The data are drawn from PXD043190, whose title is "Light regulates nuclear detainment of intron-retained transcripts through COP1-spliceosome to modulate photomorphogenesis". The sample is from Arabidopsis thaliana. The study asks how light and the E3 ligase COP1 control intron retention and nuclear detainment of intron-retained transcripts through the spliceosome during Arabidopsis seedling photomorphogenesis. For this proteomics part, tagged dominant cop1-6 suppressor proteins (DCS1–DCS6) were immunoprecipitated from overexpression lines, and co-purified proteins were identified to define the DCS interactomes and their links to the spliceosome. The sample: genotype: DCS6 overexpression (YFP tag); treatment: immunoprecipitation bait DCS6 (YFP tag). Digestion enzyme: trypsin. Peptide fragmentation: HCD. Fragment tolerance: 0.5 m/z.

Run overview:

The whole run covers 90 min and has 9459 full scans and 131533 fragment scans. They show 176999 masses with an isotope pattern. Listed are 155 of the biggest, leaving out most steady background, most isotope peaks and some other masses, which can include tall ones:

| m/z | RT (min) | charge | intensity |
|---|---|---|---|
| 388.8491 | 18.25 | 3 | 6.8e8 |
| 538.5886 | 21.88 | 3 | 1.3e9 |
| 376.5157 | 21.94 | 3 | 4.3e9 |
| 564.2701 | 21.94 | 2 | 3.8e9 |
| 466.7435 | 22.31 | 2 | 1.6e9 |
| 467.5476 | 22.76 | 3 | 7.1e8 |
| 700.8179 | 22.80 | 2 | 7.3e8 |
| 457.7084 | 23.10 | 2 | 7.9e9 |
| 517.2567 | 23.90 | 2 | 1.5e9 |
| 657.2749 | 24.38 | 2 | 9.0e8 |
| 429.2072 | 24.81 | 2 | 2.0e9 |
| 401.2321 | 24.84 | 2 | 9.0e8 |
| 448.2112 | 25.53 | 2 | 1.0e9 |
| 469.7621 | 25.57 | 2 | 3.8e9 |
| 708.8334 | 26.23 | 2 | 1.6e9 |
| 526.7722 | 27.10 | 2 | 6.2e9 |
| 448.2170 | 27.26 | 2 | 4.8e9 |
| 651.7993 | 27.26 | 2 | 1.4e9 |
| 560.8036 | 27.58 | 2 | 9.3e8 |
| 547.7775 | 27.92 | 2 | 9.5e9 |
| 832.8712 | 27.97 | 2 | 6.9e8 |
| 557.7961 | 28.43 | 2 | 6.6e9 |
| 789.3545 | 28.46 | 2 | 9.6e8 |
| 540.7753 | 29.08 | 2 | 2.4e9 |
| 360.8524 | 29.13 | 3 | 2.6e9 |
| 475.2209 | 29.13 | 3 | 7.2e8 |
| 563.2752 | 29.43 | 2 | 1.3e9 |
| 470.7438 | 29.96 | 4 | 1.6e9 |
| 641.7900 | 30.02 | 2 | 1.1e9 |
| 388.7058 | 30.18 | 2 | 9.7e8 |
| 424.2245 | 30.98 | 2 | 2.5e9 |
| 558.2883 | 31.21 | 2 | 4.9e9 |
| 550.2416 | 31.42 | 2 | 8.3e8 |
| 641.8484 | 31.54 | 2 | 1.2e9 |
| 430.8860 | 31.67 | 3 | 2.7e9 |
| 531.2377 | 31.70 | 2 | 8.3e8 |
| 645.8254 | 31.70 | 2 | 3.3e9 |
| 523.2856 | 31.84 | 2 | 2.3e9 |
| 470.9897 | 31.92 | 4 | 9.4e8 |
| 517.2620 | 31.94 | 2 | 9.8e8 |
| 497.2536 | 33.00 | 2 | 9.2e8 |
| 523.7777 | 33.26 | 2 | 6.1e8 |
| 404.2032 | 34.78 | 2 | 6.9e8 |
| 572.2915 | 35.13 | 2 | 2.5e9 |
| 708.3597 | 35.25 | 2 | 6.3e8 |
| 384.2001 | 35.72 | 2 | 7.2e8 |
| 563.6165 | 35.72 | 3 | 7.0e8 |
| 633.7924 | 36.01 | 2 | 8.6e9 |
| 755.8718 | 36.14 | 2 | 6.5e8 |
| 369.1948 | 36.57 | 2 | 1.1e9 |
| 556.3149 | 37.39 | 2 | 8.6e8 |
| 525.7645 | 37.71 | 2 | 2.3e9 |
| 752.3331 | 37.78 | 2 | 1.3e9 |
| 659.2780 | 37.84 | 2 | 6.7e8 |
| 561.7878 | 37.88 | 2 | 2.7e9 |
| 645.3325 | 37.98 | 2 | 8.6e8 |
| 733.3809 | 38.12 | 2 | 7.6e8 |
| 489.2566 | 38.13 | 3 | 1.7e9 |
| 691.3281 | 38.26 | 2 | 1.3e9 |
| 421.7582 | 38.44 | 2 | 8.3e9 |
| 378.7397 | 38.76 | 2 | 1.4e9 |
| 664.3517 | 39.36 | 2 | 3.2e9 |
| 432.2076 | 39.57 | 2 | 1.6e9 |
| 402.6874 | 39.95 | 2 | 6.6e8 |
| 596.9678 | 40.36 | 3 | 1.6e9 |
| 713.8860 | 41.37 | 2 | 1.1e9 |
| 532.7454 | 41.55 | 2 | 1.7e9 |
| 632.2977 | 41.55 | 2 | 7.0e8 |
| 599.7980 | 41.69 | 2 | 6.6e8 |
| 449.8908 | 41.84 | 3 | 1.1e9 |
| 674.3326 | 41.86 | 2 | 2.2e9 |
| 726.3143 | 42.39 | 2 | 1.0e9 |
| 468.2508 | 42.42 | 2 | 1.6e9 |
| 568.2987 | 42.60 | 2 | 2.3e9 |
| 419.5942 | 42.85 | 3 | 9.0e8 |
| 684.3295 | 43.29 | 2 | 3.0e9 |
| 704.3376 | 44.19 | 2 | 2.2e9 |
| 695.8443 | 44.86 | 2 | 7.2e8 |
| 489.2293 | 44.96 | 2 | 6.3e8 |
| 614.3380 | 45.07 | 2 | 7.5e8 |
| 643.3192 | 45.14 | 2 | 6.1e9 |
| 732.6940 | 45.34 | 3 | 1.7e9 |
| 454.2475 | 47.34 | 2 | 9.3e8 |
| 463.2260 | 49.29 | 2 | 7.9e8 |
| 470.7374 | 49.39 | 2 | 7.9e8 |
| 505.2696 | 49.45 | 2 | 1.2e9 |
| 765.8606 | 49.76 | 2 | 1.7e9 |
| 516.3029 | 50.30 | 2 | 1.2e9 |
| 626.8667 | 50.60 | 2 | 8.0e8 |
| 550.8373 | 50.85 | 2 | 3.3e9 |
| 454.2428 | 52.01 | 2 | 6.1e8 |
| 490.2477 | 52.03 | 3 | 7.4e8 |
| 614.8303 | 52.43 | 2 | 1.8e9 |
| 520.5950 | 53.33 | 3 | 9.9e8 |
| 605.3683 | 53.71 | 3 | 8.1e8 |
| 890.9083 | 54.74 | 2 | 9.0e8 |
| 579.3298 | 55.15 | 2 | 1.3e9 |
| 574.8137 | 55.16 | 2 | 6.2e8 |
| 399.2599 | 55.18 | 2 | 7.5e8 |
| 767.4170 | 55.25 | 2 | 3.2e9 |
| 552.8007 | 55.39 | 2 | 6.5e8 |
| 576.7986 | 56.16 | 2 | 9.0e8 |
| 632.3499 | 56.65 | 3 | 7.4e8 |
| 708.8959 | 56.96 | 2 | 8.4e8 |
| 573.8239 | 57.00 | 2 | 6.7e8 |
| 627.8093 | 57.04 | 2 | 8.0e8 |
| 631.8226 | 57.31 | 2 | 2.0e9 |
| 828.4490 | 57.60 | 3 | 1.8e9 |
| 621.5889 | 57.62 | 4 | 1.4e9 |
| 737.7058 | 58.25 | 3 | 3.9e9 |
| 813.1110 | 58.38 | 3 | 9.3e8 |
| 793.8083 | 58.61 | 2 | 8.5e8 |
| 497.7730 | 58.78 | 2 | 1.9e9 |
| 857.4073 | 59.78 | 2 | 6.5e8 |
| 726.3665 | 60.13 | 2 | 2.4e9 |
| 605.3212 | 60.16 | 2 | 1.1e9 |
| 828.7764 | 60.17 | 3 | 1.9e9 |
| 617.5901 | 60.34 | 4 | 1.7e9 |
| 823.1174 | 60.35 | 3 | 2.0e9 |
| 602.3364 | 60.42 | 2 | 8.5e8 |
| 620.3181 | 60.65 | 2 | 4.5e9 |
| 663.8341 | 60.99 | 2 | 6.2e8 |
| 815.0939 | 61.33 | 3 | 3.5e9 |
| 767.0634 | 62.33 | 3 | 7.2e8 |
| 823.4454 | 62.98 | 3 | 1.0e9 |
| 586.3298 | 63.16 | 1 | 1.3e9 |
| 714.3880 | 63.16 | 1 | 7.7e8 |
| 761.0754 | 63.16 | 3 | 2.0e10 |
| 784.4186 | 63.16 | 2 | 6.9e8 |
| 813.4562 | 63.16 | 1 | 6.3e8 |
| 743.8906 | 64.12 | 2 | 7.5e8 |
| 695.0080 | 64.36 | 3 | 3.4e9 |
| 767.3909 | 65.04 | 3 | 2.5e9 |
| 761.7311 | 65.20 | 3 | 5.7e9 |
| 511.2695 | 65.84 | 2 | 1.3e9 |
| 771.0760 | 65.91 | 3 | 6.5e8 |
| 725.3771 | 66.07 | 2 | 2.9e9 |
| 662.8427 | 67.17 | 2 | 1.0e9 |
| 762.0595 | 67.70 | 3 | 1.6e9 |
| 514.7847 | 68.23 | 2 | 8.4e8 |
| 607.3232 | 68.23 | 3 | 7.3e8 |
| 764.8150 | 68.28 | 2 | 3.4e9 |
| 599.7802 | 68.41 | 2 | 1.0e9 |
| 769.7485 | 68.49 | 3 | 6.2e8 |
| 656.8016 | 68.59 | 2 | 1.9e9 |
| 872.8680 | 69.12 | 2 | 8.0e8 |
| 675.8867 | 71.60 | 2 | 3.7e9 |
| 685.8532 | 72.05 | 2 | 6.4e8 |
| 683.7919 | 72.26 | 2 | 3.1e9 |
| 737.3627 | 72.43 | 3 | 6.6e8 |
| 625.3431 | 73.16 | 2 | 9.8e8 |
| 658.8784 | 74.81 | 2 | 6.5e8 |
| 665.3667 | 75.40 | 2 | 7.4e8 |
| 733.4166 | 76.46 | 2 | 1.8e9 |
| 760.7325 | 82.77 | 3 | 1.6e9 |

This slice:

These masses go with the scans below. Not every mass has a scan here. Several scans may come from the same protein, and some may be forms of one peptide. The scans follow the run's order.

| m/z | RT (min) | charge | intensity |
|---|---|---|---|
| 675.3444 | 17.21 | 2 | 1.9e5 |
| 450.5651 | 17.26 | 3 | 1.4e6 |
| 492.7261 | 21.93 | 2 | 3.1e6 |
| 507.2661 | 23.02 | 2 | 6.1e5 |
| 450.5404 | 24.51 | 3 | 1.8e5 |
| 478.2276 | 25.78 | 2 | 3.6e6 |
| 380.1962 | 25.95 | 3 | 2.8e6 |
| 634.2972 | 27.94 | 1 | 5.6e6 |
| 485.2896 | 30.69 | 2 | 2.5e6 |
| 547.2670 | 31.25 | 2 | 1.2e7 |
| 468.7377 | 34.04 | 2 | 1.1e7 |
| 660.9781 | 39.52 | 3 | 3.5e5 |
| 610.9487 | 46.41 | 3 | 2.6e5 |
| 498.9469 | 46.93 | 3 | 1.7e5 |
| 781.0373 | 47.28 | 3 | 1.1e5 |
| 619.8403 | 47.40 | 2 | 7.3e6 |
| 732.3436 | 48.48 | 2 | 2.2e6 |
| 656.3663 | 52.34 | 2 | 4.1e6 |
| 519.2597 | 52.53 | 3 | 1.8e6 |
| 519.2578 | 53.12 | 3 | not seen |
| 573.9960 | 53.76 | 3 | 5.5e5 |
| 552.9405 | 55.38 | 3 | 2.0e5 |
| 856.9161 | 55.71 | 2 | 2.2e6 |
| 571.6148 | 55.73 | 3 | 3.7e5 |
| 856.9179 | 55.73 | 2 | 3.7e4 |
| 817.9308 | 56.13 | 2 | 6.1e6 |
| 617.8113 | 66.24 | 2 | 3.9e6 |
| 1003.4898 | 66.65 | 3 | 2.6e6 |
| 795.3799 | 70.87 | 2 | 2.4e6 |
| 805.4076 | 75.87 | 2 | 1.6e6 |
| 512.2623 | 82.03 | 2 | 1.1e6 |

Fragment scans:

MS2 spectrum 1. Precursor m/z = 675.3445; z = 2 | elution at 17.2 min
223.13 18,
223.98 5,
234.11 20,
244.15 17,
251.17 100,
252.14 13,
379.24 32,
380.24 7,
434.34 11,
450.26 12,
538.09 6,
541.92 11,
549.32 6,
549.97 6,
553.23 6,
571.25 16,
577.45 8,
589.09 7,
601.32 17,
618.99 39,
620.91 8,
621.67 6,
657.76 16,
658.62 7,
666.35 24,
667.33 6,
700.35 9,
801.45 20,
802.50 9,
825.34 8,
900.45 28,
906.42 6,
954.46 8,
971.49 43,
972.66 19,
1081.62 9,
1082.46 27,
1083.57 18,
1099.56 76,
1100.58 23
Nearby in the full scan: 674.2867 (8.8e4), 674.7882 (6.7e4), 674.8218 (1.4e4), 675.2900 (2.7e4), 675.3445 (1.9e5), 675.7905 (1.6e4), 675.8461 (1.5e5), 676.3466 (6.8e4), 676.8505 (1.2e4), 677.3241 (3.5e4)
Top hit: LHQAVTEHTGEK (0.99)
From: hypothetical protein (AT9943_LOCUS18608, A0A7G2FD53)
Annotation: 434.34 -> y4; 571.25 -> y5; 700.35 -> y6; 801.45 -> y7; 900.45 -> y8; 971.49 -> y9; 1099.56 -> y10; 618.99 -> y11^2; 251.17 -> b2; 379.24 -> b3; 450.26 -> b4; 549.32 -> b5; 553.23 -> y5-H2O; 954.46 -> y9-NH3; 1081.62 -> y10-H2O; 1082.46 -> y10-NH3; 234.11 -> b2-NH3; 223.13 -> a2; 666.35 -> precursor-H2O^2; 380.24 -> b3 iso1; 802.50 -> y7 iso1; 972.66 -> y9 iso1; 1083.57 -> y10-NH3 iso1; 1100.58 -> y10 iso1

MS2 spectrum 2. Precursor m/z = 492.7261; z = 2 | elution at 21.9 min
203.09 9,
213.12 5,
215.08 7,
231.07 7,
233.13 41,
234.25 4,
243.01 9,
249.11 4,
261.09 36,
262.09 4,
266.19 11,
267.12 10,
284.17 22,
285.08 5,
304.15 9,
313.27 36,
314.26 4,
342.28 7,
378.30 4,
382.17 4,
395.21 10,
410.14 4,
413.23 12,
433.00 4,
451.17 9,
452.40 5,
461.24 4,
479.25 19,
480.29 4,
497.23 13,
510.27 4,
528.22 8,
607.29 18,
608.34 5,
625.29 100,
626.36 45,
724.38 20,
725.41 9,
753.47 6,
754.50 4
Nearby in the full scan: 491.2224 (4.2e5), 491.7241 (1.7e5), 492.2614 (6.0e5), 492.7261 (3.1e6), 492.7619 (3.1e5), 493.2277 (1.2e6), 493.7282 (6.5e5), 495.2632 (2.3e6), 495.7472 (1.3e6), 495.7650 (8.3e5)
Top hit: EMVPDEHK (0.99)
From: Synaptotagmin-1 (SYT1, Q9SKR2)
Annotation: 284.17 -> y2; 413.23 -> y3; 528.22 -> y4; 625.29 -> y5; 313.27 -> y5^2; 724.38 -> y6; 261.09 -> b2; 266.19 -> y2-H2O; 395.21 -> y3-H2O; 510.27 -> y4-H2O; 607.29 -> y5-H2O; 304.15 -> y5-H2O^2; 243.01 -> b2-H2O; 342.28 -> b3-H2O; 233.13 -> a2; 626.36 -> y5 iso1; 725.41 -> y6 iso1

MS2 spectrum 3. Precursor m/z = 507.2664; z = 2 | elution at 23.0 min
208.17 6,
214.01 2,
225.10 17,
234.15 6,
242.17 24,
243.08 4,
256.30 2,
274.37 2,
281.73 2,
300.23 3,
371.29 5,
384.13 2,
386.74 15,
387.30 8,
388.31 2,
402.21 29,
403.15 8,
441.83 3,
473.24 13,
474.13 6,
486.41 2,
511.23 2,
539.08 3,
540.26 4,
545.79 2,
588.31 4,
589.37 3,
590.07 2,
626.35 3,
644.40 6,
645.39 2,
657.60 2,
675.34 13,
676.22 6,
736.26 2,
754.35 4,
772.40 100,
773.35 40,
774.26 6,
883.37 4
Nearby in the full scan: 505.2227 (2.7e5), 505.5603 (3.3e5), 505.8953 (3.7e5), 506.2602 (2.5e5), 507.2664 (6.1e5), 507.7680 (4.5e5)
Top hit: LQPSDAPASK (0.99)
From: Protein ABIL1 (ABIL1, Q8S8M5)
Annotation: 234.15 -> y2; 402.21 -> y4; 473.24 -> y5; 588.31 -> y6; 675.34 -> y7; 772.40 -> y8; 386.74 -> y8^2; 242.17 -> b2; 754.35 -> y8-H2O; 883.37 -> y9-NH3; 225.10 -> b2-NH3; 403.15 -> y4 iso1; 676.22 -> y7 iso1; 773.35 -> y8 iso1

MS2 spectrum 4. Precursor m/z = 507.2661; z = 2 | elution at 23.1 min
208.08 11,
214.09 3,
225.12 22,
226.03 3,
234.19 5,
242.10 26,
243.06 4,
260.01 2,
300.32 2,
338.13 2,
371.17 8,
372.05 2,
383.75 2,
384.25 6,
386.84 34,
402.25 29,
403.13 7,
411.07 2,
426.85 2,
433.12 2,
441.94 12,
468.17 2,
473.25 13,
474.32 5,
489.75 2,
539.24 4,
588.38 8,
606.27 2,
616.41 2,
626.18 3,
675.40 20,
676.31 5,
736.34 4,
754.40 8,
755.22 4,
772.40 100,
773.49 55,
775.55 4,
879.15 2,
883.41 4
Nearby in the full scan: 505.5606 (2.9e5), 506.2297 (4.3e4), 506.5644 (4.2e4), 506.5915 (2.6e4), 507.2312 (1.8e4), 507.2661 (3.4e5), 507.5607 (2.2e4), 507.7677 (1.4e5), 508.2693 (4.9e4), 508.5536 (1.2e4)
The same precursor as scan 3 and at about the same time. Shared peaks include scan 3's b2, y2, y4, y5, y6, y7, y8 and y8^2.
Top hit: LQPSDAPASK (0.99)
From: Protein ABIL1 (ABIL1, Q8S8M5)
Annotation: 234.19 -> y2; 402.25 -> y4; 473.25 -> y5; 588.38 -> y6; 675.40 -> y7; 772.40 -> y8; 386.84 -> y8^2; 242.10 -> b2; 384.25 -> y4-H2O; 754.40 -> y8-H2O; 883.41 -> y9-NH3; 441.94 -> y9-H2O^2; 225.12 -> b2-NH3; 214.09 -> a2; 403.13 -> y4 iso1; 474.32 -> y5 iso1; 676.31 -> y7 iso1; 755.22 -> y8-H2O iso1; 773.49 -> y8 iso1

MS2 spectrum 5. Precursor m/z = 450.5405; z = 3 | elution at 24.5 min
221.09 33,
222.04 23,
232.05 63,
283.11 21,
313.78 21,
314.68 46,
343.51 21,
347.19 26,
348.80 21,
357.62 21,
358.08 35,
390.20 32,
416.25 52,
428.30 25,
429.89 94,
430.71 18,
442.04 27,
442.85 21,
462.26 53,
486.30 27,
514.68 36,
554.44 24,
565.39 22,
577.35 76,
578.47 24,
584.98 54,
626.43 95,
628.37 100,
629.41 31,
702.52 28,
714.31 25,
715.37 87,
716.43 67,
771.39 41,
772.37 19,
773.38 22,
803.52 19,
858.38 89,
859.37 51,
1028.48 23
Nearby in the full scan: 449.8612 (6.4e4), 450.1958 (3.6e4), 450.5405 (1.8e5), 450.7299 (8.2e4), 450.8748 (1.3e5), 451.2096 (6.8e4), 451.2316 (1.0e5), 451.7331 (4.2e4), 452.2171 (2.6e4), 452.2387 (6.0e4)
Top hit: YGTGLSGHDTEGR (0.99)
From: DNA-(apurinic or apyrimidinic site) endonuclease, chloroplastic (ARP, P45951)
Annotation: 232.05 -> y2; 462.26 -> y4; 577.35 -> y5; 714.31 -> y6; 358.08 -> y6^2; 771.39 -> y7; 858.38 -> y8; 429.89 -> y8^2; 1028.48 -> y10; 514.68 -> y10^2; 343.51 -> y10^3; 565.39 -> y11^2; 221.09 -> b2; 773.38 -> b8; 348.80 -> y6-H2O^2; 486.30 -> y9^2 or b10-H2O^2; 578.47 -> y5 iso1; 772.37 -> y7 iso1; 859.37 -> y8 iso1

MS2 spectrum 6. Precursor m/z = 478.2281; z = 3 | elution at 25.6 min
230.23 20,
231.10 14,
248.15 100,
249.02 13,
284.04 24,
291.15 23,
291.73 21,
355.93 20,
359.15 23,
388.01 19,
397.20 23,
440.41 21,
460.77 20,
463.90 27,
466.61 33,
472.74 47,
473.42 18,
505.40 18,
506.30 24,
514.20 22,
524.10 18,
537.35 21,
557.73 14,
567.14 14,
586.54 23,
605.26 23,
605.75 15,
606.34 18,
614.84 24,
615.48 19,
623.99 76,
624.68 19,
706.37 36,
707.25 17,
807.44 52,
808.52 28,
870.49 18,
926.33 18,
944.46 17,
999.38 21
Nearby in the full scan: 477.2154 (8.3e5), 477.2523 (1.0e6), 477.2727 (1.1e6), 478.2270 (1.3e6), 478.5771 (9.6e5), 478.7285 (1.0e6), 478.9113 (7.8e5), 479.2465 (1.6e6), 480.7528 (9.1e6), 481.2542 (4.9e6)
Top hit: WGGSTHTTVEETK (0.99)
From: MA3 DOMAIN-CONTAINING TRANSLATION REGULATORY FACTOR 1 (MRF1, Q94BR1)
Annotation: 248.15 -> y2; 506.30 -> y4; 605.26 -> y5; 706.37 -> y6; 807.44 -> y7; 944.46 -> y8; 472.74 -> y8^2; 623.99 -> y12^2; 359.15 -> y3-H2O; 614.84 -> y12-H2O^2; 707.25 -> y6 iso1; 808.52 -> y7 iso1

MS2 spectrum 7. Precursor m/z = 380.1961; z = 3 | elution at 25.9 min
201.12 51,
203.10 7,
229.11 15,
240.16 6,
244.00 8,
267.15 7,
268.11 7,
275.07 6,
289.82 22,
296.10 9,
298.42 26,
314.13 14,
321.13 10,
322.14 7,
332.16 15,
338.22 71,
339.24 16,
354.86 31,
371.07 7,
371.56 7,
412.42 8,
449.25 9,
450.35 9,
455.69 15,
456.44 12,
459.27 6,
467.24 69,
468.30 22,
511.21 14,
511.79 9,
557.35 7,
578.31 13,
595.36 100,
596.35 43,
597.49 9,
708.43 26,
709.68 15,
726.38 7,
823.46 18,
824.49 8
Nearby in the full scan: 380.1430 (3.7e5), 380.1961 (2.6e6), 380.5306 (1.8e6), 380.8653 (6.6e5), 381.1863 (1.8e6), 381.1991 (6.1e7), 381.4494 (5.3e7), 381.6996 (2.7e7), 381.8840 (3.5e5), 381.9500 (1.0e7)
Top hit: VESDIKEYR (0.99)
From: At1g18720/F6A14_17 (At1g18720, Q9M9U3)
Annotation: 338.22 -> y2; 467.24 -> y3; 595.36 -> y4; 298.42 -> y4^2; 708.43 -> y5; 354.86 -> y5^2; 823.46 -> y6; 412.42 -> y6^2; 455.69 -> y7^2; 229.11 -> b2; 321.13 -> y2-NH3; 449.25 -> y3-H2O; 578.31 -> y4-NH3; 201.12 -> a2; 468.30 -> y3 iso1; 596.35 -> y4 iso1; 824.49 -> y6 iso1

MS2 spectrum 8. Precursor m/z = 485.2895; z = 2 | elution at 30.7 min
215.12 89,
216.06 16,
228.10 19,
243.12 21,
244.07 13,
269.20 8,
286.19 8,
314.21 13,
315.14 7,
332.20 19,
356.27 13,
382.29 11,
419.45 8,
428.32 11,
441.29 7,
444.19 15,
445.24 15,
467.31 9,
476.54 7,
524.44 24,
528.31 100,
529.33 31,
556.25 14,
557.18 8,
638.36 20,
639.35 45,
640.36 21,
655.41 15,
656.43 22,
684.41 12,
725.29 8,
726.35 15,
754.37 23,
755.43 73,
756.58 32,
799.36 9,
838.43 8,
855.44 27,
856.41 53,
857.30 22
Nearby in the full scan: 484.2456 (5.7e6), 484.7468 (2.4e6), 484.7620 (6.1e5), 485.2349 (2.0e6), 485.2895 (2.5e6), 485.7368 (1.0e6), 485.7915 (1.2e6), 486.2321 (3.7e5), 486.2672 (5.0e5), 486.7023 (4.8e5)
Top hit: TLVQPVGQK (0.99)
From: U1-type domain-containing protein (C24_LOCUS3623, A0A5S9WJE2)
Annotation: 332.20 -> y3; 528.31 -> y5; 656.43 -> y6; 755.43 -> y7; 215.12 -> b2; 314.21 -> b3; 638.36 -> b6; 639.35 -> y6-NH3; 286.19 -> a3; 529.33 -> y5 iso1; 640.36 -> y6-NH3 iso1; 756.58 -> y7 iso1

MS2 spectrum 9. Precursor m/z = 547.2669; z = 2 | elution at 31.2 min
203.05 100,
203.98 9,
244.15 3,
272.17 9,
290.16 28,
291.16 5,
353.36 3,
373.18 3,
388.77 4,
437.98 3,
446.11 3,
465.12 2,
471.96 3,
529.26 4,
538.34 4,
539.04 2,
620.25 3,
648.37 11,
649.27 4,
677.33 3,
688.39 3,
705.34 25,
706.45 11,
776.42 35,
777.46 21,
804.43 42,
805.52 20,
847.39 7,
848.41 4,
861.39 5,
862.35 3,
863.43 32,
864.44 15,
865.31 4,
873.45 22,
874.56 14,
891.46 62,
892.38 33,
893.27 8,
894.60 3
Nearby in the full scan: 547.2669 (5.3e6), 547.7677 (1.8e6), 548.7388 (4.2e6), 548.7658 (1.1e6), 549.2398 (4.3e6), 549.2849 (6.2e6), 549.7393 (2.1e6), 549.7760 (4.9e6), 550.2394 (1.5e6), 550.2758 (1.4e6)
Top hit: TRDFQGVSPS (0.99)
From: Large ribosomal subunit protein uL5c (RPL5, O04603)
Annotation: 203.05 -> y2; 290.16 -> y3; 373.18 -> b3; 648.37 -> b5; 705.34 -> b6; 804.43 -> b7; 891.46 -> b8; 272.17 -> y3-H2O; 688.39 -> b6-NH3; 873.45 -> b8-H2O; 677.33 -> a6; 538.34 -> precursor-H2O^2; 649.27 -> b5 iso1; 706.45 -> b6 iso1; 805.52 -> b7 iso1; 874.56 -> b8-H2O iso1; 892.38 -> b8 iso1

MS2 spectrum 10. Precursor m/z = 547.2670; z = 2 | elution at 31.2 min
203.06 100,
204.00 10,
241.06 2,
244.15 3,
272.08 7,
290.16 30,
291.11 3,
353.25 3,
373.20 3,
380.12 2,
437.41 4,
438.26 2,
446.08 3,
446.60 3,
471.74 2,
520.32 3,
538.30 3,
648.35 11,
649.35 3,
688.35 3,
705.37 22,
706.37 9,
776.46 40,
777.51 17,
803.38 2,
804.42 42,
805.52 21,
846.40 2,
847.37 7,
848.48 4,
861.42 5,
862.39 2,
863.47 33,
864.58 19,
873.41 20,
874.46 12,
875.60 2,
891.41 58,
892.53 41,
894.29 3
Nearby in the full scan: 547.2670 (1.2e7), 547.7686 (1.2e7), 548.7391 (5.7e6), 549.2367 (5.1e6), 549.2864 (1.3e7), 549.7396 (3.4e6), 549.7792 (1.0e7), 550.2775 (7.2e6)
Same precursor as scan 9 and at about the same time. Shared peaks include that scan's b3, b5, b6, b7, b8, y2 and y3.
Top hit: TRDFQGVSPS (0.99)
From: Large ribosomal subunit protein uL5c (RPL5, O04603)
Annotation: 203.06 -> y2; 290.16 -> y3; 373.20 -> b3; 520.32 -> b4; 648.35 -> b5; 705.37 -> b6; 804.42 -> b7; 891.41 -> b8; 272.08 -> y3-H2O; 241.06 -> b2-NH3; 688.35 -> b6-NH3; 873.41 -> b8-H2O; 776.46 -> a7; 863.47 -> a8; 538.30 -> precursor-H2O^2; 649.35 -> b5 iso1; 706.37 -> b6 iso1; 805.52 -> b7 iso1; 892.53 -> b8 iso1

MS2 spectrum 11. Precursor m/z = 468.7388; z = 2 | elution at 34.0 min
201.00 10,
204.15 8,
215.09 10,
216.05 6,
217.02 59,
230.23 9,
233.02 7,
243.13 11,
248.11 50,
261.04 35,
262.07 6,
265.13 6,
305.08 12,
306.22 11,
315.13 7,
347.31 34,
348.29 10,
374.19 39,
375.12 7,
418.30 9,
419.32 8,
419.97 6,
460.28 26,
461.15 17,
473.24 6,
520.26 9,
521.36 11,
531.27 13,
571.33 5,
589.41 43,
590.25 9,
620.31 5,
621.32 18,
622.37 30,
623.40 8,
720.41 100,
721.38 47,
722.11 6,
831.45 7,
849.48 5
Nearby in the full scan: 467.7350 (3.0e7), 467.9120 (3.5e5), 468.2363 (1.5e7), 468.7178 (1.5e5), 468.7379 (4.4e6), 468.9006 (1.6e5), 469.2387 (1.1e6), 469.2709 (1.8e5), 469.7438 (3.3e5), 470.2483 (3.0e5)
Top hit: SEMEIVTK (0.99)
From: Probable ubiquitin conjugation factor E4 (PUB1, Q9LF41)
Annotation: 248.11 -> y2; 347.31 -> y3; 460.28 -> y4; 589.41 -> y5; 720.41 -> y6; 849.48 -> y7; 217.02 -> b2; 230.23 -> y2-H2O; 571.33 -> y5-H2O; 831.45 -> y7-H2O; 721.38 -> y6 iso1

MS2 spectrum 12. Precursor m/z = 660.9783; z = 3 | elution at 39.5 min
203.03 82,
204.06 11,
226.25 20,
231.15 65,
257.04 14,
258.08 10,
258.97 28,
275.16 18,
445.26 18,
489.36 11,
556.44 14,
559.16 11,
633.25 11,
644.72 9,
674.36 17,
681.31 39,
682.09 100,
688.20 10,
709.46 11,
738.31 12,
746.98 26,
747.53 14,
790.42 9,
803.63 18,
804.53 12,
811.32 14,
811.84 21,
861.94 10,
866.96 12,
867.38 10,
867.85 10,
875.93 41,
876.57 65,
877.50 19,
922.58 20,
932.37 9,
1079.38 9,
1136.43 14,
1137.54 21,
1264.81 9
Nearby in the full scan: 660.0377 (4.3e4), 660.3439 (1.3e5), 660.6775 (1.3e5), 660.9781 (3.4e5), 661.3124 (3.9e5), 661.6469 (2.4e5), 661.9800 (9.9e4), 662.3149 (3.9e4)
Top hit: TEEEMPKGFEETQAVQK (0.99)
From: Synaptotagmin-1 (SYT1, Q9SKR2)
Annotation: 275.16 -> y2; 445.26 -> y4; 674.36 -> y6; 932.37 -> y8; 1079.38 -> y9; 1136.43 -> y10; 633.25 -> y11^2; 681.31 -> y12^2; 746.98 -> y13^2; 811.84 -> y14^2; 875.93 -> y15^2; 231.15 -> b2; 866.96 -> y15-H2O^2; 203.03 -> a2

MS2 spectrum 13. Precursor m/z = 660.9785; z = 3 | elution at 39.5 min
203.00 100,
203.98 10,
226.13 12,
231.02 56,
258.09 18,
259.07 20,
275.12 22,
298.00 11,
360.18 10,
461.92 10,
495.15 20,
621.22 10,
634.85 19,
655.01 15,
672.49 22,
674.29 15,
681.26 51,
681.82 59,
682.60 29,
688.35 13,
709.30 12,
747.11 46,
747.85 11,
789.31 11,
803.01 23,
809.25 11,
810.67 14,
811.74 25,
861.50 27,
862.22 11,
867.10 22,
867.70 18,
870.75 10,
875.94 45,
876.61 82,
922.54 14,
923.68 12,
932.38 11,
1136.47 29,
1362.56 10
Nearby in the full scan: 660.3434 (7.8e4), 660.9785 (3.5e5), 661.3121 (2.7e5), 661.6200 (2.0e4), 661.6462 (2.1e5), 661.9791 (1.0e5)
The same precursor as scan 12 and at about the same time. Recurring here: that scan's b2, y2, y6, y8, y10, y13^2, y14^2 and y15^2.
Top hit: TEEEMPKGFEETQAVQK (0.99)
From: Synaptotagmin-1 (SYT1, Q9SKR2)
Annotation: 275.12 -> y2; 674.29 -> y6; 932.38 -> y8; 1136.47 -> y10; 681.82 -> y12^2; 747.11 -> y13^2; 811.74 -> y14^2; 875.94 -> y15^2; 231.02 -> b2; 360.18 -> b3; 258.09 -> y2-NH3; 672.49 -> y12-H2O^2; 203.00 -> a2; 655.01 -> precursor-H2O^3

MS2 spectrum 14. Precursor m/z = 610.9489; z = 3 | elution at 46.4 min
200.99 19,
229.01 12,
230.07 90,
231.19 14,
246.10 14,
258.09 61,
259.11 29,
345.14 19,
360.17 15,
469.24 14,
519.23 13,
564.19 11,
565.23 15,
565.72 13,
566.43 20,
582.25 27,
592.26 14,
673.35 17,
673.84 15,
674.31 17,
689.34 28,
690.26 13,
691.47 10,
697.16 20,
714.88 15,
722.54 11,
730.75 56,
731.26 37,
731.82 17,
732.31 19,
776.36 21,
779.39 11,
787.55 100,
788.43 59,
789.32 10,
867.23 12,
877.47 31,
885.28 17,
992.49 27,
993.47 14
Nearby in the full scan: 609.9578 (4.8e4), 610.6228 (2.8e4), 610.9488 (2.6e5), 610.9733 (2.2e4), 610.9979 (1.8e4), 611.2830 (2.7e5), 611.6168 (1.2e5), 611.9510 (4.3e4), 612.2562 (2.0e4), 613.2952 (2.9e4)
Top hit: AWLDSEHDTSPMTNVK (0.99)
From: U-box domain-containing protein 33 (PUB33, Q8GUH1)
Annotation: 246.10 -> y2; 360.17 -> y3; 592.26 -> y5; 689.34 -> y6; 345.14 -> y6^2; 776.36 -> y7; 877.47 -> y8; 992.49 -> y9; 565.23 -> y10^2; 673.35 -> y12^2; 730.75 -> y13^2; 787.55 -> y14^2; 258.09 -> b2; 230.07 -> a2; 674.31 -> a6; 519.23 -> b9-H2O^2 or y14-H2O^3; 690.26 -> y6 iso1; 993.47 -> y9 iso1

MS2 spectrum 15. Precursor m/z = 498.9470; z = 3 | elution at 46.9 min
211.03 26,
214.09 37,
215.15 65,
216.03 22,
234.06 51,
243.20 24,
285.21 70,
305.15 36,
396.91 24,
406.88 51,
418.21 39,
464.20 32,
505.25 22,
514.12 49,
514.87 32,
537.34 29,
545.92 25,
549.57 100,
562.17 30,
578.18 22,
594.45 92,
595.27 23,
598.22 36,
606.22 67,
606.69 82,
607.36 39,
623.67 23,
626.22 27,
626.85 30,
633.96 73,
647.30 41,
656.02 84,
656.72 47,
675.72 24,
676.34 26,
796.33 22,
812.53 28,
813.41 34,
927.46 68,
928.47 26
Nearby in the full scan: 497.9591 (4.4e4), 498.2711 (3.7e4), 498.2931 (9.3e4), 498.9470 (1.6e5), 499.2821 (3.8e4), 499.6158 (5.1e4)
Top hit: ALVNAVDHLGTVASK (0.99)
From: Protein ABIL1 (ABIL1, Q8S8M5)
Annotation: 234.06 -> y2; 305.15 -> y3; 505.25 -> y5; 562.17 -> y6; 812.53 -> y8; 406.88 -> y8^2; 927.46 -> y9; 464.20 -> y9^2; 514.12 -> y10^2; 549.57 -> y11^2; 606.69 -> y12^2; 656.02 -> y13^2; 537.34 -> b11-H2O^2; 928.47 -> y9 iso1

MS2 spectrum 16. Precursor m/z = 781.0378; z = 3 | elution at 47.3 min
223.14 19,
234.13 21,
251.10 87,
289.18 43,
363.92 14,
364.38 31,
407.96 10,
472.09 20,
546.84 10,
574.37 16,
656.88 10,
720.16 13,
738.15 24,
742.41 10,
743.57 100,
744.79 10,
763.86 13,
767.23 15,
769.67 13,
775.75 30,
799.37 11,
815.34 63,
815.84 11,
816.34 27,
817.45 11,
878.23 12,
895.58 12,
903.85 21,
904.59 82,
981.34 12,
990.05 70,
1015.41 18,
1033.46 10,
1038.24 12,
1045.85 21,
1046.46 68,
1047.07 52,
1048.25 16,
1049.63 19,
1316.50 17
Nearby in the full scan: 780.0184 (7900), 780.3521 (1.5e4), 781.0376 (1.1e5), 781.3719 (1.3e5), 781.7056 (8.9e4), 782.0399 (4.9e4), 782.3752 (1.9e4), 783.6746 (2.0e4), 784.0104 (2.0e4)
Top hit: IHLGNPDMFGNSDKPSGGLDNR (0.90)
From: Probable ubiquitin conjugation factor E4 (PUB1, Q9LF41)
Annotation: 289.18 -> y2; 574.37 -> y5; 815.34 -> y8; 1316.50 -> y13; 1046.46 -> y20^2; 743.57 -> y21^3; 251.10 -> b2; 364.38 -> b3; 878.23 -> b8; 763.86 -> b14^2; 223.14 -> a2; 903.85 -> y17^2 or b18-H2O^2

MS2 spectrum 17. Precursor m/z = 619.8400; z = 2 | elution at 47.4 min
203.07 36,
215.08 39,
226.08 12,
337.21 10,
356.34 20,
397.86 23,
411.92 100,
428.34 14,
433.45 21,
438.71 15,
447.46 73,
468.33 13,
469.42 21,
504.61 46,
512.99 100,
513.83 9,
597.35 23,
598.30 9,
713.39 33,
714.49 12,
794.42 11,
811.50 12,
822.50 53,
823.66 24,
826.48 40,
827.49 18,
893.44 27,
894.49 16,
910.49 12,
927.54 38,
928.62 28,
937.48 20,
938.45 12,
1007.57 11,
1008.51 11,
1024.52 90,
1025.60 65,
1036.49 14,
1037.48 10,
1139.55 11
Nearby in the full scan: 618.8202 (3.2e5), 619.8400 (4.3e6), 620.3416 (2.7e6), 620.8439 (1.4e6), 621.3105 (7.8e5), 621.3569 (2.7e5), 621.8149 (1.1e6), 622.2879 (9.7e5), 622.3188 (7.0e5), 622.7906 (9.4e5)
Top hit: VDPTLREPQAL (0.99)
From: DEAD-box ATP-dependent RNA helicase 38 (RH38, Q93ZG7)
Annotation: 203.07 -> y2; 428.34 -> y4; 713.39 -> y6; 826.48 -> y7; 927.54 -> y8; 1024.52 -> y9; 512.99 -> y9^2; 1139.55 -> y10; 215.08 -> b2; 811.50 -> b7; 1036.49 -> b9; 910.49 -> y8-NH3; 1007.57 -> y9-NH3; 794.42 -> b7-NH3; 714.49 -> y6 iso1; 827.49 -> y7 iso1; 928.62 -> y8 iso1; 1025.60 -> y9 iso1; 1037.48 -> b9 iso1

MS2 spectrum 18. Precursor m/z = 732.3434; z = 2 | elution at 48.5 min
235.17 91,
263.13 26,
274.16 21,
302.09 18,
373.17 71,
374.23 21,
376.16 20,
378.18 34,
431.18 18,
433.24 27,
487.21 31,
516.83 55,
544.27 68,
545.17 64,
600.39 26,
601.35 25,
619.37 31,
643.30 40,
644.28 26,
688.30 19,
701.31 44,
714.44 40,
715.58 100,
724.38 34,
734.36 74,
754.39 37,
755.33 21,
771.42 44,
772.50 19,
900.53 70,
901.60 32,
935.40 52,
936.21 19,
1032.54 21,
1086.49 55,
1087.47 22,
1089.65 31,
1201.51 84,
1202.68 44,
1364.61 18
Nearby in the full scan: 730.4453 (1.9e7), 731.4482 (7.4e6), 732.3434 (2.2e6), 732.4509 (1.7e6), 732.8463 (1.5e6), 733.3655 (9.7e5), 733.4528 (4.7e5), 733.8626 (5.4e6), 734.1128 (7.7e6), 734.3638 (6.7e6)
Top hit: VYDWEQVGNPEK (0.99)
From: Synaptotagmin-1 (SYT1, Q9SKR2)
Annotation: 373.17 -> y3; 487.21 -> y4; 544.27 -> y5; 643.30 -> y6; 771.42 -> y7; 900.53 -> y8; 1086.49 -> y9; 1201.51 -> y10; 1364.61 -> y11; 263.13 -> b2; 378.18 -> b3; 235.17 -> a2; 374.23 -> y3 iso1; 772.50 -> y7 iso1; 901.60 -> y8 iso1; 1087.47 -> y9 iso1; 1202.68 -> y10 iso1

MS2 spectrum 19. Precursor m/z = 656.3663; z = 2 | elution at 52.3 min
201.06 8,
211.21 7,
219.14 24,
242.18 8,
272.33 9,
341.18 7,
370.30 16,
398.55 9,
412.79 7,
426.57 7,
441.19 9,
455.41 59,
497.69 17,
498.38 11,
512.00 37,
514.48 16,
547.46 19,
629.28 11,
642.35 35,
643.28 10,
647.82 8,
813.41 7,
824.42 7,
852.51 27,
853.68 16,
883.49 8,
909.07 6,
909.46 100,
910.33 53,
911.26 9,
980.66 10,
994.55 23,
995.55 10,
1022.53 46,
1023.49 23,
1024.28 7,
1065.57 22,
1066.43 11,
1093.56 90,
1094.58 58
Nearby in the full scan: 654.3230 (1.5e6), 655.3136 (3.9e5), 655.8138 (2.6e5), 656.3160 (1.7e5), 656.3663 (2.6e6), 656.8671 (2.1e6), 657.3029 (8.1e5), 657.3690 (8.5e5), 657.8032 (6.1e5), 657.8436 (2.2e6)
Top hit: IREDQPLGIAVT (0.99)
From: Large ribosomal subunit protein uL5c (RPL5, O04603)
Annotation: 219.14 -> y2; 642.35 -> b5; 370.30 -> b6^2; 852.51 -> b7; 909.46 -> b8; 455.41 -> b8^2; 1022.53 -> b9; 512.00 -> b9^2; 1093.56 -> b10; 547.46 -> b10^2; 201.06 -> y2-H2O; 242.18 -> a2; 824.42 -> a7; 994.55 -> a9; 1065.57 -> a10; 643.28 -> b5 iso1; 853.68 -> b7 iso1; 910.33 -> b8 iso1; 1023.49 -> b9 iso1; 1094.58 -> b10 iso1

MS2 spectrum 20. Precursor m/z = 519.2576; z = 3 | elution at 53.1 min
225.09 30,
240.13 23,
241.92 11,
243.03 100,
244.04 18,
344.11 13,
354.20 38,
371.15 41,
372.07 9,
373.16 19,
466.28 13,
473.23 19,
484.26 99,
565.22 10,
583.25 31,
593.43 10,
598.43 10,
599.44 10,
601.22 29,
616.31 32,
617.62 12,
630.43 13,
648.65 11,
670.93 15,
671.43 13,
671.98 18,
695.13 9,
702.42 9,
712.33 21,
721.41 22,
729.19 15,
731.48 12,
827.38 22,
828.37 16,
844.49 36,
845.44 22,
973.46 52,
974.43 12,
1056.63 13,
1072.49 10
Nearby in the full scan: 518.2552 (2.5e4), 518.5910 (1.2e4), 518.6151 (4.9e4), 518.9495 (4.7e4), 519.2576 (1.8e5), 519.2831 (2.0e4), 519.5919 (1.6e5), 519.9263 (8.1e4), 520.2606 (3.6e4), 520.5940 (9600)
Top hit: SGVEKDIDEVLQSH (0.99)
From: U1-type domain-containing protein (C24_LOCUS3623, A0A5S9WJE2)
Annotation: 243.03 -> y2; 371.15 -> y3; 484.26 -> y4; 583.25 -> y5; 712.33 -> y6; 827.38 -> y7; 373.16 -> b4; 616.31 -> b6; 844.49 -> b8; 973.46 -> b9; 1072.49 -> b10; 593.43 -> b11^2; 225.09 -> y2-H2O; 466.28 -> y4-H2O; 565.22 -> y5-H2O; 473.23 -> a5; 372.07 -> y3 iso1; 845.44 -> b8 iso1; 974.43 -> b9 iso1

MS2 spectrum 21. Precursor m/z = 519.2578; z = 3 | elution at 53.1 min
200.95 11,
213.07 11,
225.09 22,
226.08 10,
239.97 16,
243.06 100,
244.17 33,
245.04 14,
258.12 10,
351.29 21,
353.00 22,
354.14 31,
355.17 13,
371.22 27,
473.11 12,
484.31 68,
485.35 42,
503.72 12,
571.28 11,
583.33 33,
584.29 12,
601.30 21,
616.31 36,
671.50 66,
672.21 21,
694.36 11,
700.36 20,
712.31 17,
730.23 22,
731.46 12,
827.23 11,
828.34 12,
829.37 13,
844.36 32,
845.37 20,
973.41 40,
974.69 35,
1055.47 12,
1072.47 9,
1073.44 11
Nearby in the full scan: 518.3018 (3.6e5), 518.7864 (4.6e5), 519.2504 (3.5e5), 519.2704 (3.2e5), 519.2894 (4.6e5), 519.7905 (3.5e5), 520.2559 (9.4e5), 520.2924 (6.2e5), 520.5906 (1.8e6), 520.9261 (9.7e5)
Same precursor as scan 20 and at about the same time. Recurring here: scan 20's b8, b9, b10, y2, y3, y4, y5 and y6.
Top hit: SGVEKDIDEVLQSH (0.99)
From: U1-type domain-containing protein (C24_LOCUS3623, A0A5S9WJE2)
Annotation: 243.06 -> y2; 371.22 -> y3; 484.31 -> y4; 583.33 -> y5; 712.31 -> y6; 1055.47 -> y9; 616.31 -> b6; 844.36 -> b8; 973.41 -> b9; 1072.47 -> b10; 225.09 -> y2-H2O; 354.14 -> y3-NH3; 694.36 -> y6-H2O; 584.29 -> y5 iso1; 845.37 -> b8 iso1

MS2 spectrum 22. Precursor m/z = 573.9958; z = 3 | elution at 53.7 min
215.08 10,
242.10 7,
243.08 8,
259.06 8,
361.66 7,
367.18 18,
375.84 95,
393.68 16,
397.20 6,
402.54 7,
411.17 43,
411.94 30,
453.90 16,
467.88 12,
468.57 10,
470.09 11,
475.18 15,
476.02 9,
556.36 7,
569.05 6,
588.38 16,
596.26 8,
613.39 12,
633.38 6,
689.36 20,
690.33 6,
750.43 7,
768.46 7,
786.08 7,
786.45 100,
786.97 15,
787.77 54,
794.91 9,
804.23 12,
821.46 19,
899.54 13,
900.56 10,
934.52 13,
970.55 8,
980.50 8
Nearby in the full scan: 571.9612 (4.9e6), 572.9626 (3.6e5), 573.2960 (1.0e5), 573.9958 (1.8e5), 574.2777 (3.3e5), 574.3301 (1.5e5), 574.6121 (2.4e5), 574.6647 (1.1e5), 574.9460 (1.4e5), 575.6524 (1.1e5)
Top hit: KEELLHALPTLVNSR (0.99)
From: Arginine biosynthesis bifunctional protein ArgJ, chloroplastic (At2g37500, Q9ZUR7)
Annotation: 475.18 -> y4; 588.38 -> y5; 689.36 -> y6; 786.45 -> y7; 393.68 -> y7^2; 899.54 -> y8; 970.55 -> y9; 613.39 -> b5; 750.43 -> b6; 375.84 -> b6^2; 821.46 -> b7; 411.17 -> b7^2; 934.52 -> b8; 467.88 -> b8^2; 768.46 -> y7-H2O; 596.26 -> b5-NH3; 690.33 -> y6 iso1

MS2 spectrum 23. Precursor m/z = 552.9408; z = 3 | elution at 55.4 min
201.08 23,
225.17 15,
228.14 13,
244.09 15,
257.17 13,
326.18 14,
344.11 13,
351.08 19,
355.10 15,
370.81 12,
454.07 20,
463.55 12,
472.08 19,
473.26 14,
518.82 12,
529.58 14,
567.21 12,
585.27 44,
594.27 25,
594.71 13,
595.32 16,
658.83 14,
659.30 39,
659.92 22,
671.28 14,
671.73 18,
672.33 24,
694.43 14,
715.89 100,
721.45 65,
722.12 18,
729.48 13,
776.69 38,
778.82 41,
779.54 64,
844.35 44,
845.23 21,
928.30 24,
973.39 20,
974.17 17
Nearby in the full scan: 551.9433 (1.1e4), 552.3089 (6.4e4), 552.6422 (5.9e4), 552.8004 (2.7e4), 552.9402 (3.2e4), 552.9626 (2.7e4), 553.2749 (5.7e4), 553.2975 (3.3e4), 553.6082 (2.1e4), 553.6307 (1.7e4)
Compared with scan 21, this peptide measures about 101.05 Da heavier. Shared peaks include that scan's b8 and b9. Shifted by that mass: that scan's y2 to 344.11 (y3 here), y3 to 472.08 (y4 here), y4 to 585.27 (y5 here).
Top hit: SGVEKDIDEVLQSHT (0.99)
From: U1-type domain-containing protein (C24_LOCUS3623, A0A5S9WJE2)
Annotation: 257.17 -> y2; 344.11 -> y3; 472.08 -> y4; 585.27 -> y5; 928.30 -> y8; 244.09 -> b3; 844.35 -> b8; 973.39 -> b9; 326.18 -> y3-H2O; 567.21 -> y5-H2O; 355.10 -> b4-H2O; 845.23 -> b8 iso1

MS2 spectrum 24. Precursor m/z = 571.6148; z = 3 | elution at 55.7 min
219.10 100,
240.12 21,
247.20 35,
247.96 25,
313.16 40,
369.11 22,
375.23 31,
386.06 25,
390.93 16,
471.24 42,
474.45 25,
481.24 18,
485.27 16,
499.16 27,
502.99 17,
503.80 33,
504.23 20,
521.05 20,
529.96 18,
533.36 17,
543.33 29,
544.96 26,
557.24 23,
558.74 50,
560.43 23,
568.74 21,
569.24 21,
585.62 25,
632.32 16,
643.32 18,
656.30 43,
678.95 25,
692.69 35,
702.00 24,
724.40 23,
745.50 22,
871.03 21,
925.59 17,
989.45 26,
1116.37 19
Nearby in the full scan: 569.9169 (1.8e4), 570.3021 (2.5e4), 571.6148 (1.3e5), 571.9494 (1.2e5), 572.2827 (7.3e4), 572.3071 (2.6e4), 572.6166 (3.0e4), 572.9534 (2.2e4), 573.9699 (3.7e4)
Top hit: FVQEQIKDQVANMY (0.99)
From: Synaptotagmin-1 (SYT1, Q9SKR2)
Annotation: 313.16 -> y2; 247.20 -> b2; 375.23 -> b3; 504.23 -> b4; 632.32 -> b5; 745.50 -> b6; 558.74 -> b9^2; 481.24 -> y4-NH3; 219.10 -> a2

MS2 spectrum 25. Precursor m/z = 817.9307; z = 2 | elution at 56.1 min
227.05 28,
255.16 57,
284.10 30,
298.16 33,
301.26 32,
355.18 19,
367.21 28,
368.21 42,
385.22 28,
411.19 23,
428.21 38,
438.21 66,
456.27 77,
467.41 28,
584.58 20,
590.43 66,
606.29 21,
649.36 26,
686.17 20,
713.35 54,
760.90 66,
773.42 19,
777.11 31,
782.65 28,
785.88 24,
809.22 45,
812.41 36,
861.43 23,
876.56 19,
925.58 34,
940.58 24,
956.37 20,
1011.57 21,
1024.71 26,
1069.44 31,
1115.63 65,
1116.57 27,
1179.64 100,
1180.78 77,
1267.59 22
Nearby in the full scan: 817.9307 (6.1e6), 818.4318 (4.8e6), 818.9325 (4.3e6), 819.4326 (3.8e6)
Top hit: APEGTPAAGGM[Oxidation]LVVIVH (0.99)
From: Synaptotagmin-1 (SYT1, Q9SKR2)
Annotation: 255.16 -> y2; 368.21 -> y3; 467.41 -> y4; 940.58 -> y9; 1011.57 -> y10; 1179.64 -> y12; 590.43 -> y12^2; 782.65 -> y16^2; 298.16 -> b3; 355.18 -> b4; 456.27 -> b5; 956.37 -> b11; 1069.44 -> b12; 1267.59 -> b14; 773.42 -> y16-H2O^2; 438.21 -> b5-H2O; 606.29 -> b7-H2O; 428.21 -> a5; 809.22 -> precursor-H2O^2; 1180.78 -> y12 iso1

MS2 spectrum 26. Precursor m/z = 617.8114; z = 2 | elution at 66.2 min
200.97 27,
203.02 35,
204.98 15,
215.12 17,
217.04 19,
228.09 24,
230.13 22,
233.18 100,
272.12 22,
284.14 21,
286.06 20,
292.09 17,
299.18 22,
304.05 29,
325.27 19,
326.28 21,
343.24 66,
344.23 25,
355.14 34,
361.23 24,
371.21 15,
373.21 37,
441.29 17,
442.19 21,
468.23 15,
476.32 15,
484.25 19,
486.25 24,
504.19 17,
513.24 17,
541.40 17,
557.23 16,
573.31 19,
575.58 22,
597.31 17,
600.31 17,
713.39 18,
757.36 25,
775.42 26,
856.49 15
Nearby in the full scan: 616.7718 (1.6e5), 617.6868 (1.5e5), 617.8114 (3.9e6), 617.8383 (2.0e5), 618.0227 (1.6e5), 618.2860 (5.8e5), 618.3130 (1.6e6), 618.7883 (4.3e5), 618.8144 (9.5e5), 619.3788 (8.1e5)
Top hit: SDTSLAEAVQTL (0.99)
From: SNF1-related protein kinase regulatory subunit gamma-1 (KING1, Q8LBB2)
Annotation: 233.18 -> y2; 361.23 -> y3; 203.02 -> b2; 304.05 -> b3; 504.19 -> b5; 775.42 -> b8; 215.12 -> y2-H2O; 343.24 -> y3-H2O; 442.19 -> y4-H2O; 513.24 -> y5-H2O; 713.39 -> y7-H2O; 286.06 -> b3-H2O; 373.21 -> b4-H2O; 486.25 -> b5-H2O; 557.23 -> b6-H2O; 757.36 -> b8-H2O; 856.49 -> b9-H2O; 476.32 -> a5

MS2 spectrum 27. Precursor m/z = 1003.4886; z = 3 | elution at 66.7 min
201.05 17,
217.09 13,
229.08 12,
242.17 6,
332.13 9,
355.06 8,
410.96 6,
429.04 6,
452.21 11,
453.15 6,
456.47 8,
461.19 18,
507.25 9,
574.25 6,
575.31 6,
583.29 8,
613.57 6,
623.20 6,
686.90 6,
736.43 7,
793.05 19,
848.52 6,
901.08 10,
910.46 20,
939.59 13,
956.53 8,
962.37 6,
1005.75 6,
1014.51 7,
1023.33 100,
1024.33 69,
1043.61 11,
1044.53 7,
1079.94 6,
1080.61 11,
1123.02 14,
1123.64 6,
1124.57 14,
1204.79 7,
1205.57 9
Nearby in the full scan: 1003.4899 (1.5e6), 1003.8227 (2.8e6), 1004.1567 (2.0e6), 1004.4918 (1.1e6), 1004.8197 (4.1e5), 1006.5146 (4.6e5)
Top hit: EVSGPMYSLPFSEPDESISQSERPVLK (0.90)
From: hypothetical protein (AT9943_LOCUS18608, A0A7G2FD53)
Annotation: 456.47 -> y4; 956.53 -> y8; 1043.61 -> y9; 686.90 -> y12^2; 793.05 -> y14^2; 901.08 -> y16^2; 1023.33 -> y18^2; 1079.94 -> y19^2; 1123.02 -> y20^2; 1204.79 -> y21^2; 229.08 -> b2; 242.17 -> y2-H2O; 939.59 -> y8-NH3; 848.52 -> y15-H2O^2; 355.06 -> b4-H2O; 452.21 -> b5-H2O; 583.29 -> b6-H2O; 201.05 -> a2; 1044.53 -> y9 iso1

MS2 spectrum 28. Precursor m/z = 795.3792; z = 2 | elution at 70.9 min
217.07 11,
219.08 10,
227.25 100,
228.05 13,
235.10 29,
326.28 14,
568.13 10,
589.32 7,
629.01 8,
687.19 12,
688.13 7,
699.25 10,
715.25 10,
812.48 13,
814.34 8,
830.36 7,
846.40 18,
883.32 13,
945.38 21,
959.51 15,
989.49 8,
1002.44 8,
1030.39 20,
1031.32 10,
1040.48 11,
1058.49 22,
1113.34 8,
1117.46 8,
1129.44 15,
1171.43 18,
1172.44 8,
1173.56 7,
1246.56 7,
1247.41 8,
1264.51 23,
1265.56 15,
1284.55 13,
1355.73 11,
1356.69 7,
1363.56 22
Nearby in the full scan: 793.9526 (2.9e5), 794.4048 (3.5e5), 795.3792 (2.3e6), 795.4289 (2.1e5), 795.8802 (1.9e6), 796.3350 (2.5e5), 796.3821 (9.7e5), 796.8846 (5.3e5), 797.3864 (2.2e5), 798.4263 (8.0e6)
Top hit: ILVFDEADHMLATD (0.99)
From: DEAD-box ATP-dependent RNA helicase 38 (RH38, Q93ZG7)
Annotation: 235.10 -> y2; 687.19 -> y6; 1002.44 -> y9; 1117.46 -> y10; 1264.51 -> y11; 1363.56 -> y12; 227.25 -> b2; 326.28 -> b3; 1040.48 -> b9; 1171.43 -> b10; 1284.55 -> b11; 1355.73 -> b12; 217.07 -> y2-H2O; 1246.56 -> y11-H2O; 699.25 -> b6-H2O; 688.13 -> y6 iso1; 1172.44 -> b10 iso1; 1265.56 -> y11 iso1; 1356.69 -> b12 iso1

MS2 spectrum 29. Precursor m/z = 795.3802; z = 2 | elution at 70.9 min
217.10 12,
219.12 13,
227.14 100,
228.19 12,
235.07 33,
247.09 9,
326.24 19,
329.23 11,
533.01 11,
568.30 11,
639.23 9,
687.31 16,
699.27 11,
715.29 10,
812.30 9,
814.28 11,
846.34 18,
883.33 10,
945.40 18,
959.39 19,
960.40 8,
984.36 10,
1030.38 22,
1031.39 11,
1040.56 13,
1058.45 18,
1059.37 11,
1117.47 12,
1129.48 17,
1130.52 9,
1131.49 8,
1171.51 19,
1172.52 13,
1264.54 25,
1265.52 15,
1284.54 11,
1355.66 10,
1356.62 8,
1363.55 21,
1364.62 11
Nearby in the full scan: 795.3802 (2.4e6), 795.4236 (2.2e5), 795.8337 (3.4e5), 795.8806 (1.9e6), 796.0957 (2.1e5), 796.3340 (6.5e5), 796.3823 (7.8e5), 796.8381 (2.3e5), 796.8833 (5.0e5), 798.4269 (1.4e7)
Same precursor as scan 28 and at about the same time. The peaks in common include scan 28's b10, b11, b12, y2, y6, y10, y11 and y12.
Top hit: ILVFDEADHMLATD (0.99)
From: DEAD-box ATP-dependent RNA helicase 38 (RH38, Q93ZG7)
Annotation: 235.07 -> y2; 687.31 -> y6; 1117.47 -> y10; 1264.54 -> y11; 1363.55 -> y12; 227.14 -> b2; 326.24 -> b3; 1040.56 -> b9; 1171.51 -> b10; 1284.54 -> b11; 1355.66 -> b12; 217.10 -> y2-H2O; 984.36 -> y9-H2O; 699.27 -> b6-H2O; 1172.52 -> b10 iso1; 1265.52 -> y11 iso1; 1356.62 -> b12 iso1; 1364.62 -> y12 iso1

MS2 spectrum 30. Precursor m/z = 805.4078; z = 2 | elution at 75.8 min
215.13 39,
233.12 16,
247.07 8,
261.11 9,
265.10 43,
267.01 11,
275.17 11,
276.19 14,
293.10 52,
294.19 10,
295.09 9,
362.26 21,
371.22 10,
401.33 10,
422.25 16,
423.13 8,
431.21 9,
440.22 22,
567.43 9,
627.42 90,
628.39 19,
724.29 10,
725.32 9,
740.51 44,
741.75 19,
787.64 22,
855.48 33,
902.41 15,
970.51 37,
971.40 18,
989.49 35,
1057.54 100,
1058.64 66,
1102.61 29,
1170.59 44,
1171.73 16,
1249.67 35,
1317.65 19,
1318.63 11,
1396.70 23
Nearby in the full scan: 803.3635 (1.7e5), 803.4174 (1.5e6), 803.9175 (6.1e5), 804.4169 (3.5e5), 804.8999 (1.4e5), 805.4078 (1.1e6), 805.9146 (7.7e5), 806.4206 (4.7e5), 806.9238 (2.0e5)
Top hit: EYFLSDDIPELIR (0.99)
From: MA3 DOMAIN-CONTAINING TRANSLATION REGULATORY FACTOR 1 (MRF1, Q94BR1) (or a close relative)
Annotation: 401.33 -> y3; 627.42 -> y5; 740.51 -> y6; 371.22 -> y6^2; 855.48 -> y7; 970.51 -> y8; 1057.54 -> y9; 1170.59 -> y10; 1317.65 -> y11; 293.10 -> b2; 440.22 -> b3; 275.17 -> b2-H2O; 422.25 -> b3-H2O; 265.10 -> a2; 628.39 -> y5 iso1; 971.40 -> y8 iso1; 1058.64 -> y9 iso1; 1171.73 -> y10 iso1; 1318.63 -> y11 iso1

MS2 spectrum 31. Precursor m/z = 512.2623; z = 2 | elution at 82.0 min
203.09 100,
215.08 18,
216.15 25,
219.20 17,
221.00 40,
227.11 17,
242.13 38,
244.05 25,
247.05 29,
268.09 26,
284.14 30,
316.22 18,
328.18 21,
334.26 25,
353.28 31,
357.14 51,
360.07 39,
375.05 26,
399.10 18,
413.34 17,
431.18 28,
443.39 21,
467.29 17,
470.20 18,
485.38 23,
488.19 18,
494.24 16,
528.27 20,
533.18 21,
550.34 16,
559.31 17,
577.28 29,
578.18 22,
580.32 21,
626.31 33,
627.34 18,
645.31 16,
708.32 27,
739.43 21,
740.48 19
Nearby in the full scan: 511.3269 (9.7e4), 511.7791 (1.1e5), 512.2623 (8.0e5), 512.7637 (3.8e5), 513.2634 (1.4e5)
Top hit: GYLQDMLAL (0.95)
From: Cytochrome b-c1 complex subunit 7-1, mitochondrial (QCR7-1, Q9SUU5)
Annotation: 203.09 -> y2; 221.00 -> b2; 334.26 -> b3; 577.28 -> b5; 708.32 -> b6; 559.31 -> b5-H2O; 316.22 -> y3 or b3-H2O

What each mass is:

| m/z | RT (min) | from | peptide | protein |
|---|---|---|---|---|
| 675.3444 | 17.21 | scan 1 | LHQAVTEHTGEK | hypothetical protein (A0A7G2FD53) |
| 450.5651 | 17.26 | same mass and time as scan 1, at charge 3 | LHQAVTEHTGEK | hypothetical protein (A0A7G2FD53) |
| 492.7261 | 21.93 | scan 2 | EMVPDEHK | SYT1 |
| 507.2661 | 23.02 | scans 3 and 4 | LQPSDAPASK | ABIL1 |
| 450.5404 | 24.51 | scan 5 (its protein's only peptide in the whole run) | YGTGLSGHDTEGR | ARP (rests on one peptide) |
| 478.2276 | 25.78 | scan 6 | WGGSTHTTVEETK | MRF1 |
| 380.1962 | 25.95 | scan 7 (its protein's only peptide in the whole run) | VESDIKEYR | At1g18720/F6A14_17 (Q9M9U3) (rests on one peptide) |
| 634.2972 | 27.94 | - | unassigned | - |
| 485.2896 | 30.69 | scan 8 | TLVQPVGQK | U1-type domain-containing protein (A0A5S9WJE2) |
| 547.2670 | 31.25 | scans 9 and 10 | TRDFQGVSPS | RPL5 |
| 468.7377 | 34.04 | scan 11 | SEMEIVTK | PUB1 |
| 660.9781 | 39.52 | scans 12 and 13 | TEEEMPKGFEETQAVQK | SYT1 |
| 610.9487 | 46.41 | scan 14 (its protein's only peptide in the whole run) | AWLDSEHDTSPMTNVK | PUB33 (rests on one peptide) |
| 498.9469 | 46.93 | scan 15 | ALVNAVDHLGTVASK | ABIL1 |
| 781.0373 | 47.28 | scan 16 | IHLGNPDMFGNSDKPSGGLDNR | PUB1 |
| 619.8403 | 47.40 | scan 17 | VDPTLREPQAL | RH38 |
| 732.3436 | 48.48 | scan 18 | VYDWEQVGNPEK | SYT1 |
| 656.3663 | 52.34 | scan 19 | IREDQPLGIAVT | RPL5 |
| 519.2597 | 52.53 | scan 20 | SGVEKDIDEVLQSH | U1-type domain-containing protein (A0A5S9WJE2) |
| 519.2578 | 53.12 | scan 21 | SGVEKDIDEVLQSH | U1-type domain-containing protein (A0A5S9WJE2) |
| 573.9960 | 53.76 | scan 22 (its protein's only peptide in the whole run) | KEELLHALPTLVNSR | At2g37500 (rests on one peptide) |
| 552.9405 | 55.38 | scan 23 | SGVEKDIDEVLQSHT | U1-type domain-containing protein (A0A5S9WJE2) |
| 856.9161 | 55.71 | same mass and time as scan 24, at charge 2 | FVQEQIKDQVANMY | SYT1 |
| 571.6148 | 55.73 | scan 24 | FVQEQIKDQVANMY | SYT1 |
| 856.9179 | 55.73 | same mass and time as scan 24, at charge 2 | FVQEQIKDQVANMY | SYT1 |
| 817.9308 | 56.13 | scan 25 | APEGTPAAGGM[Oxidation]LVVIVH | SYT1 |
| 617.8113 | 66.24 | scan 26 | SDTSLAEAVQTL | KING1 |
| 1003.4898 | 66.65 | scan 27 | EVSGPMYSLPFSEPDESISQSERPVLK | hypothetical protein (A0A7G2FD53) |
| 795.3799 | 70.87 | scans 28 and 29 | ILVFDEADHMLATD | RH38 |
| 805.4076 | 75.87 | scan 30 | EYFLSDDIPELIR | MRF1 (or a close relative) |
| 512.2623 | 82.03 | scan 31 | GYLQDMLAL | QCR7-1 |

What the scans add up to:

- Scans 1 and 27: 2 peptides of hypothetical protein (AT9943_LOCUS18608, A0A7G2FD53). These scans cover residues 664-690 and 792-803 of its 1271 residues.
- Scans 2, 12, 13, 18, 24 and 25: 5 peptides of Synaptotagmin-1 (SYT1, Q9SKR2). These scans cover residues 225-238, 330-341, 351-358 and 394-427 of its 541 residues.
- Scans 3, 4 and 15: 2 peptides of Protein ABIL1 (ABIL1, Q8S8M5). These scans cover residues 71-85 and 170-179 of its 298 residues.
- Scans 6 and 30: 2 peptides of MA3 DOMAIN-CONTAINING TRANSLATION REGULATORY FACTOR 1 (MRF1, Q94BR1). These scans cover residues 276-288 and 431-443 of its 702 residues. 1 of the peptides could also come from a close relative.
- Scans 8, 20, 21 and 23: 3 peptides of U1-type domain-containing protein (C24_LOCUS3623, A0A5S9WJE2). These scans cover residues 4-12 and 43-57 of its 370 residues.
- Scans 9, 10 and 19: 2 peptides of Large ribosomal subunit protein uL5c (RPL5, O04603). These scans cover residues 134-145 and 166-175 of its 262 residues.
- Scans 11 and 16: 2 peptides of Probable ubiquitin conjugation factor E4 (PUB1, Q9LF41). These scans cover residues 106-113 and 125-146 of its 1038 residues.
- Scans 17, 28 and 29: 2 peptides of DEAD-box ATP-dependent RNA helicase 38 (RH38, Q93ZG7). These scans cover residues 156-166 and 241-254 of its 496 residues.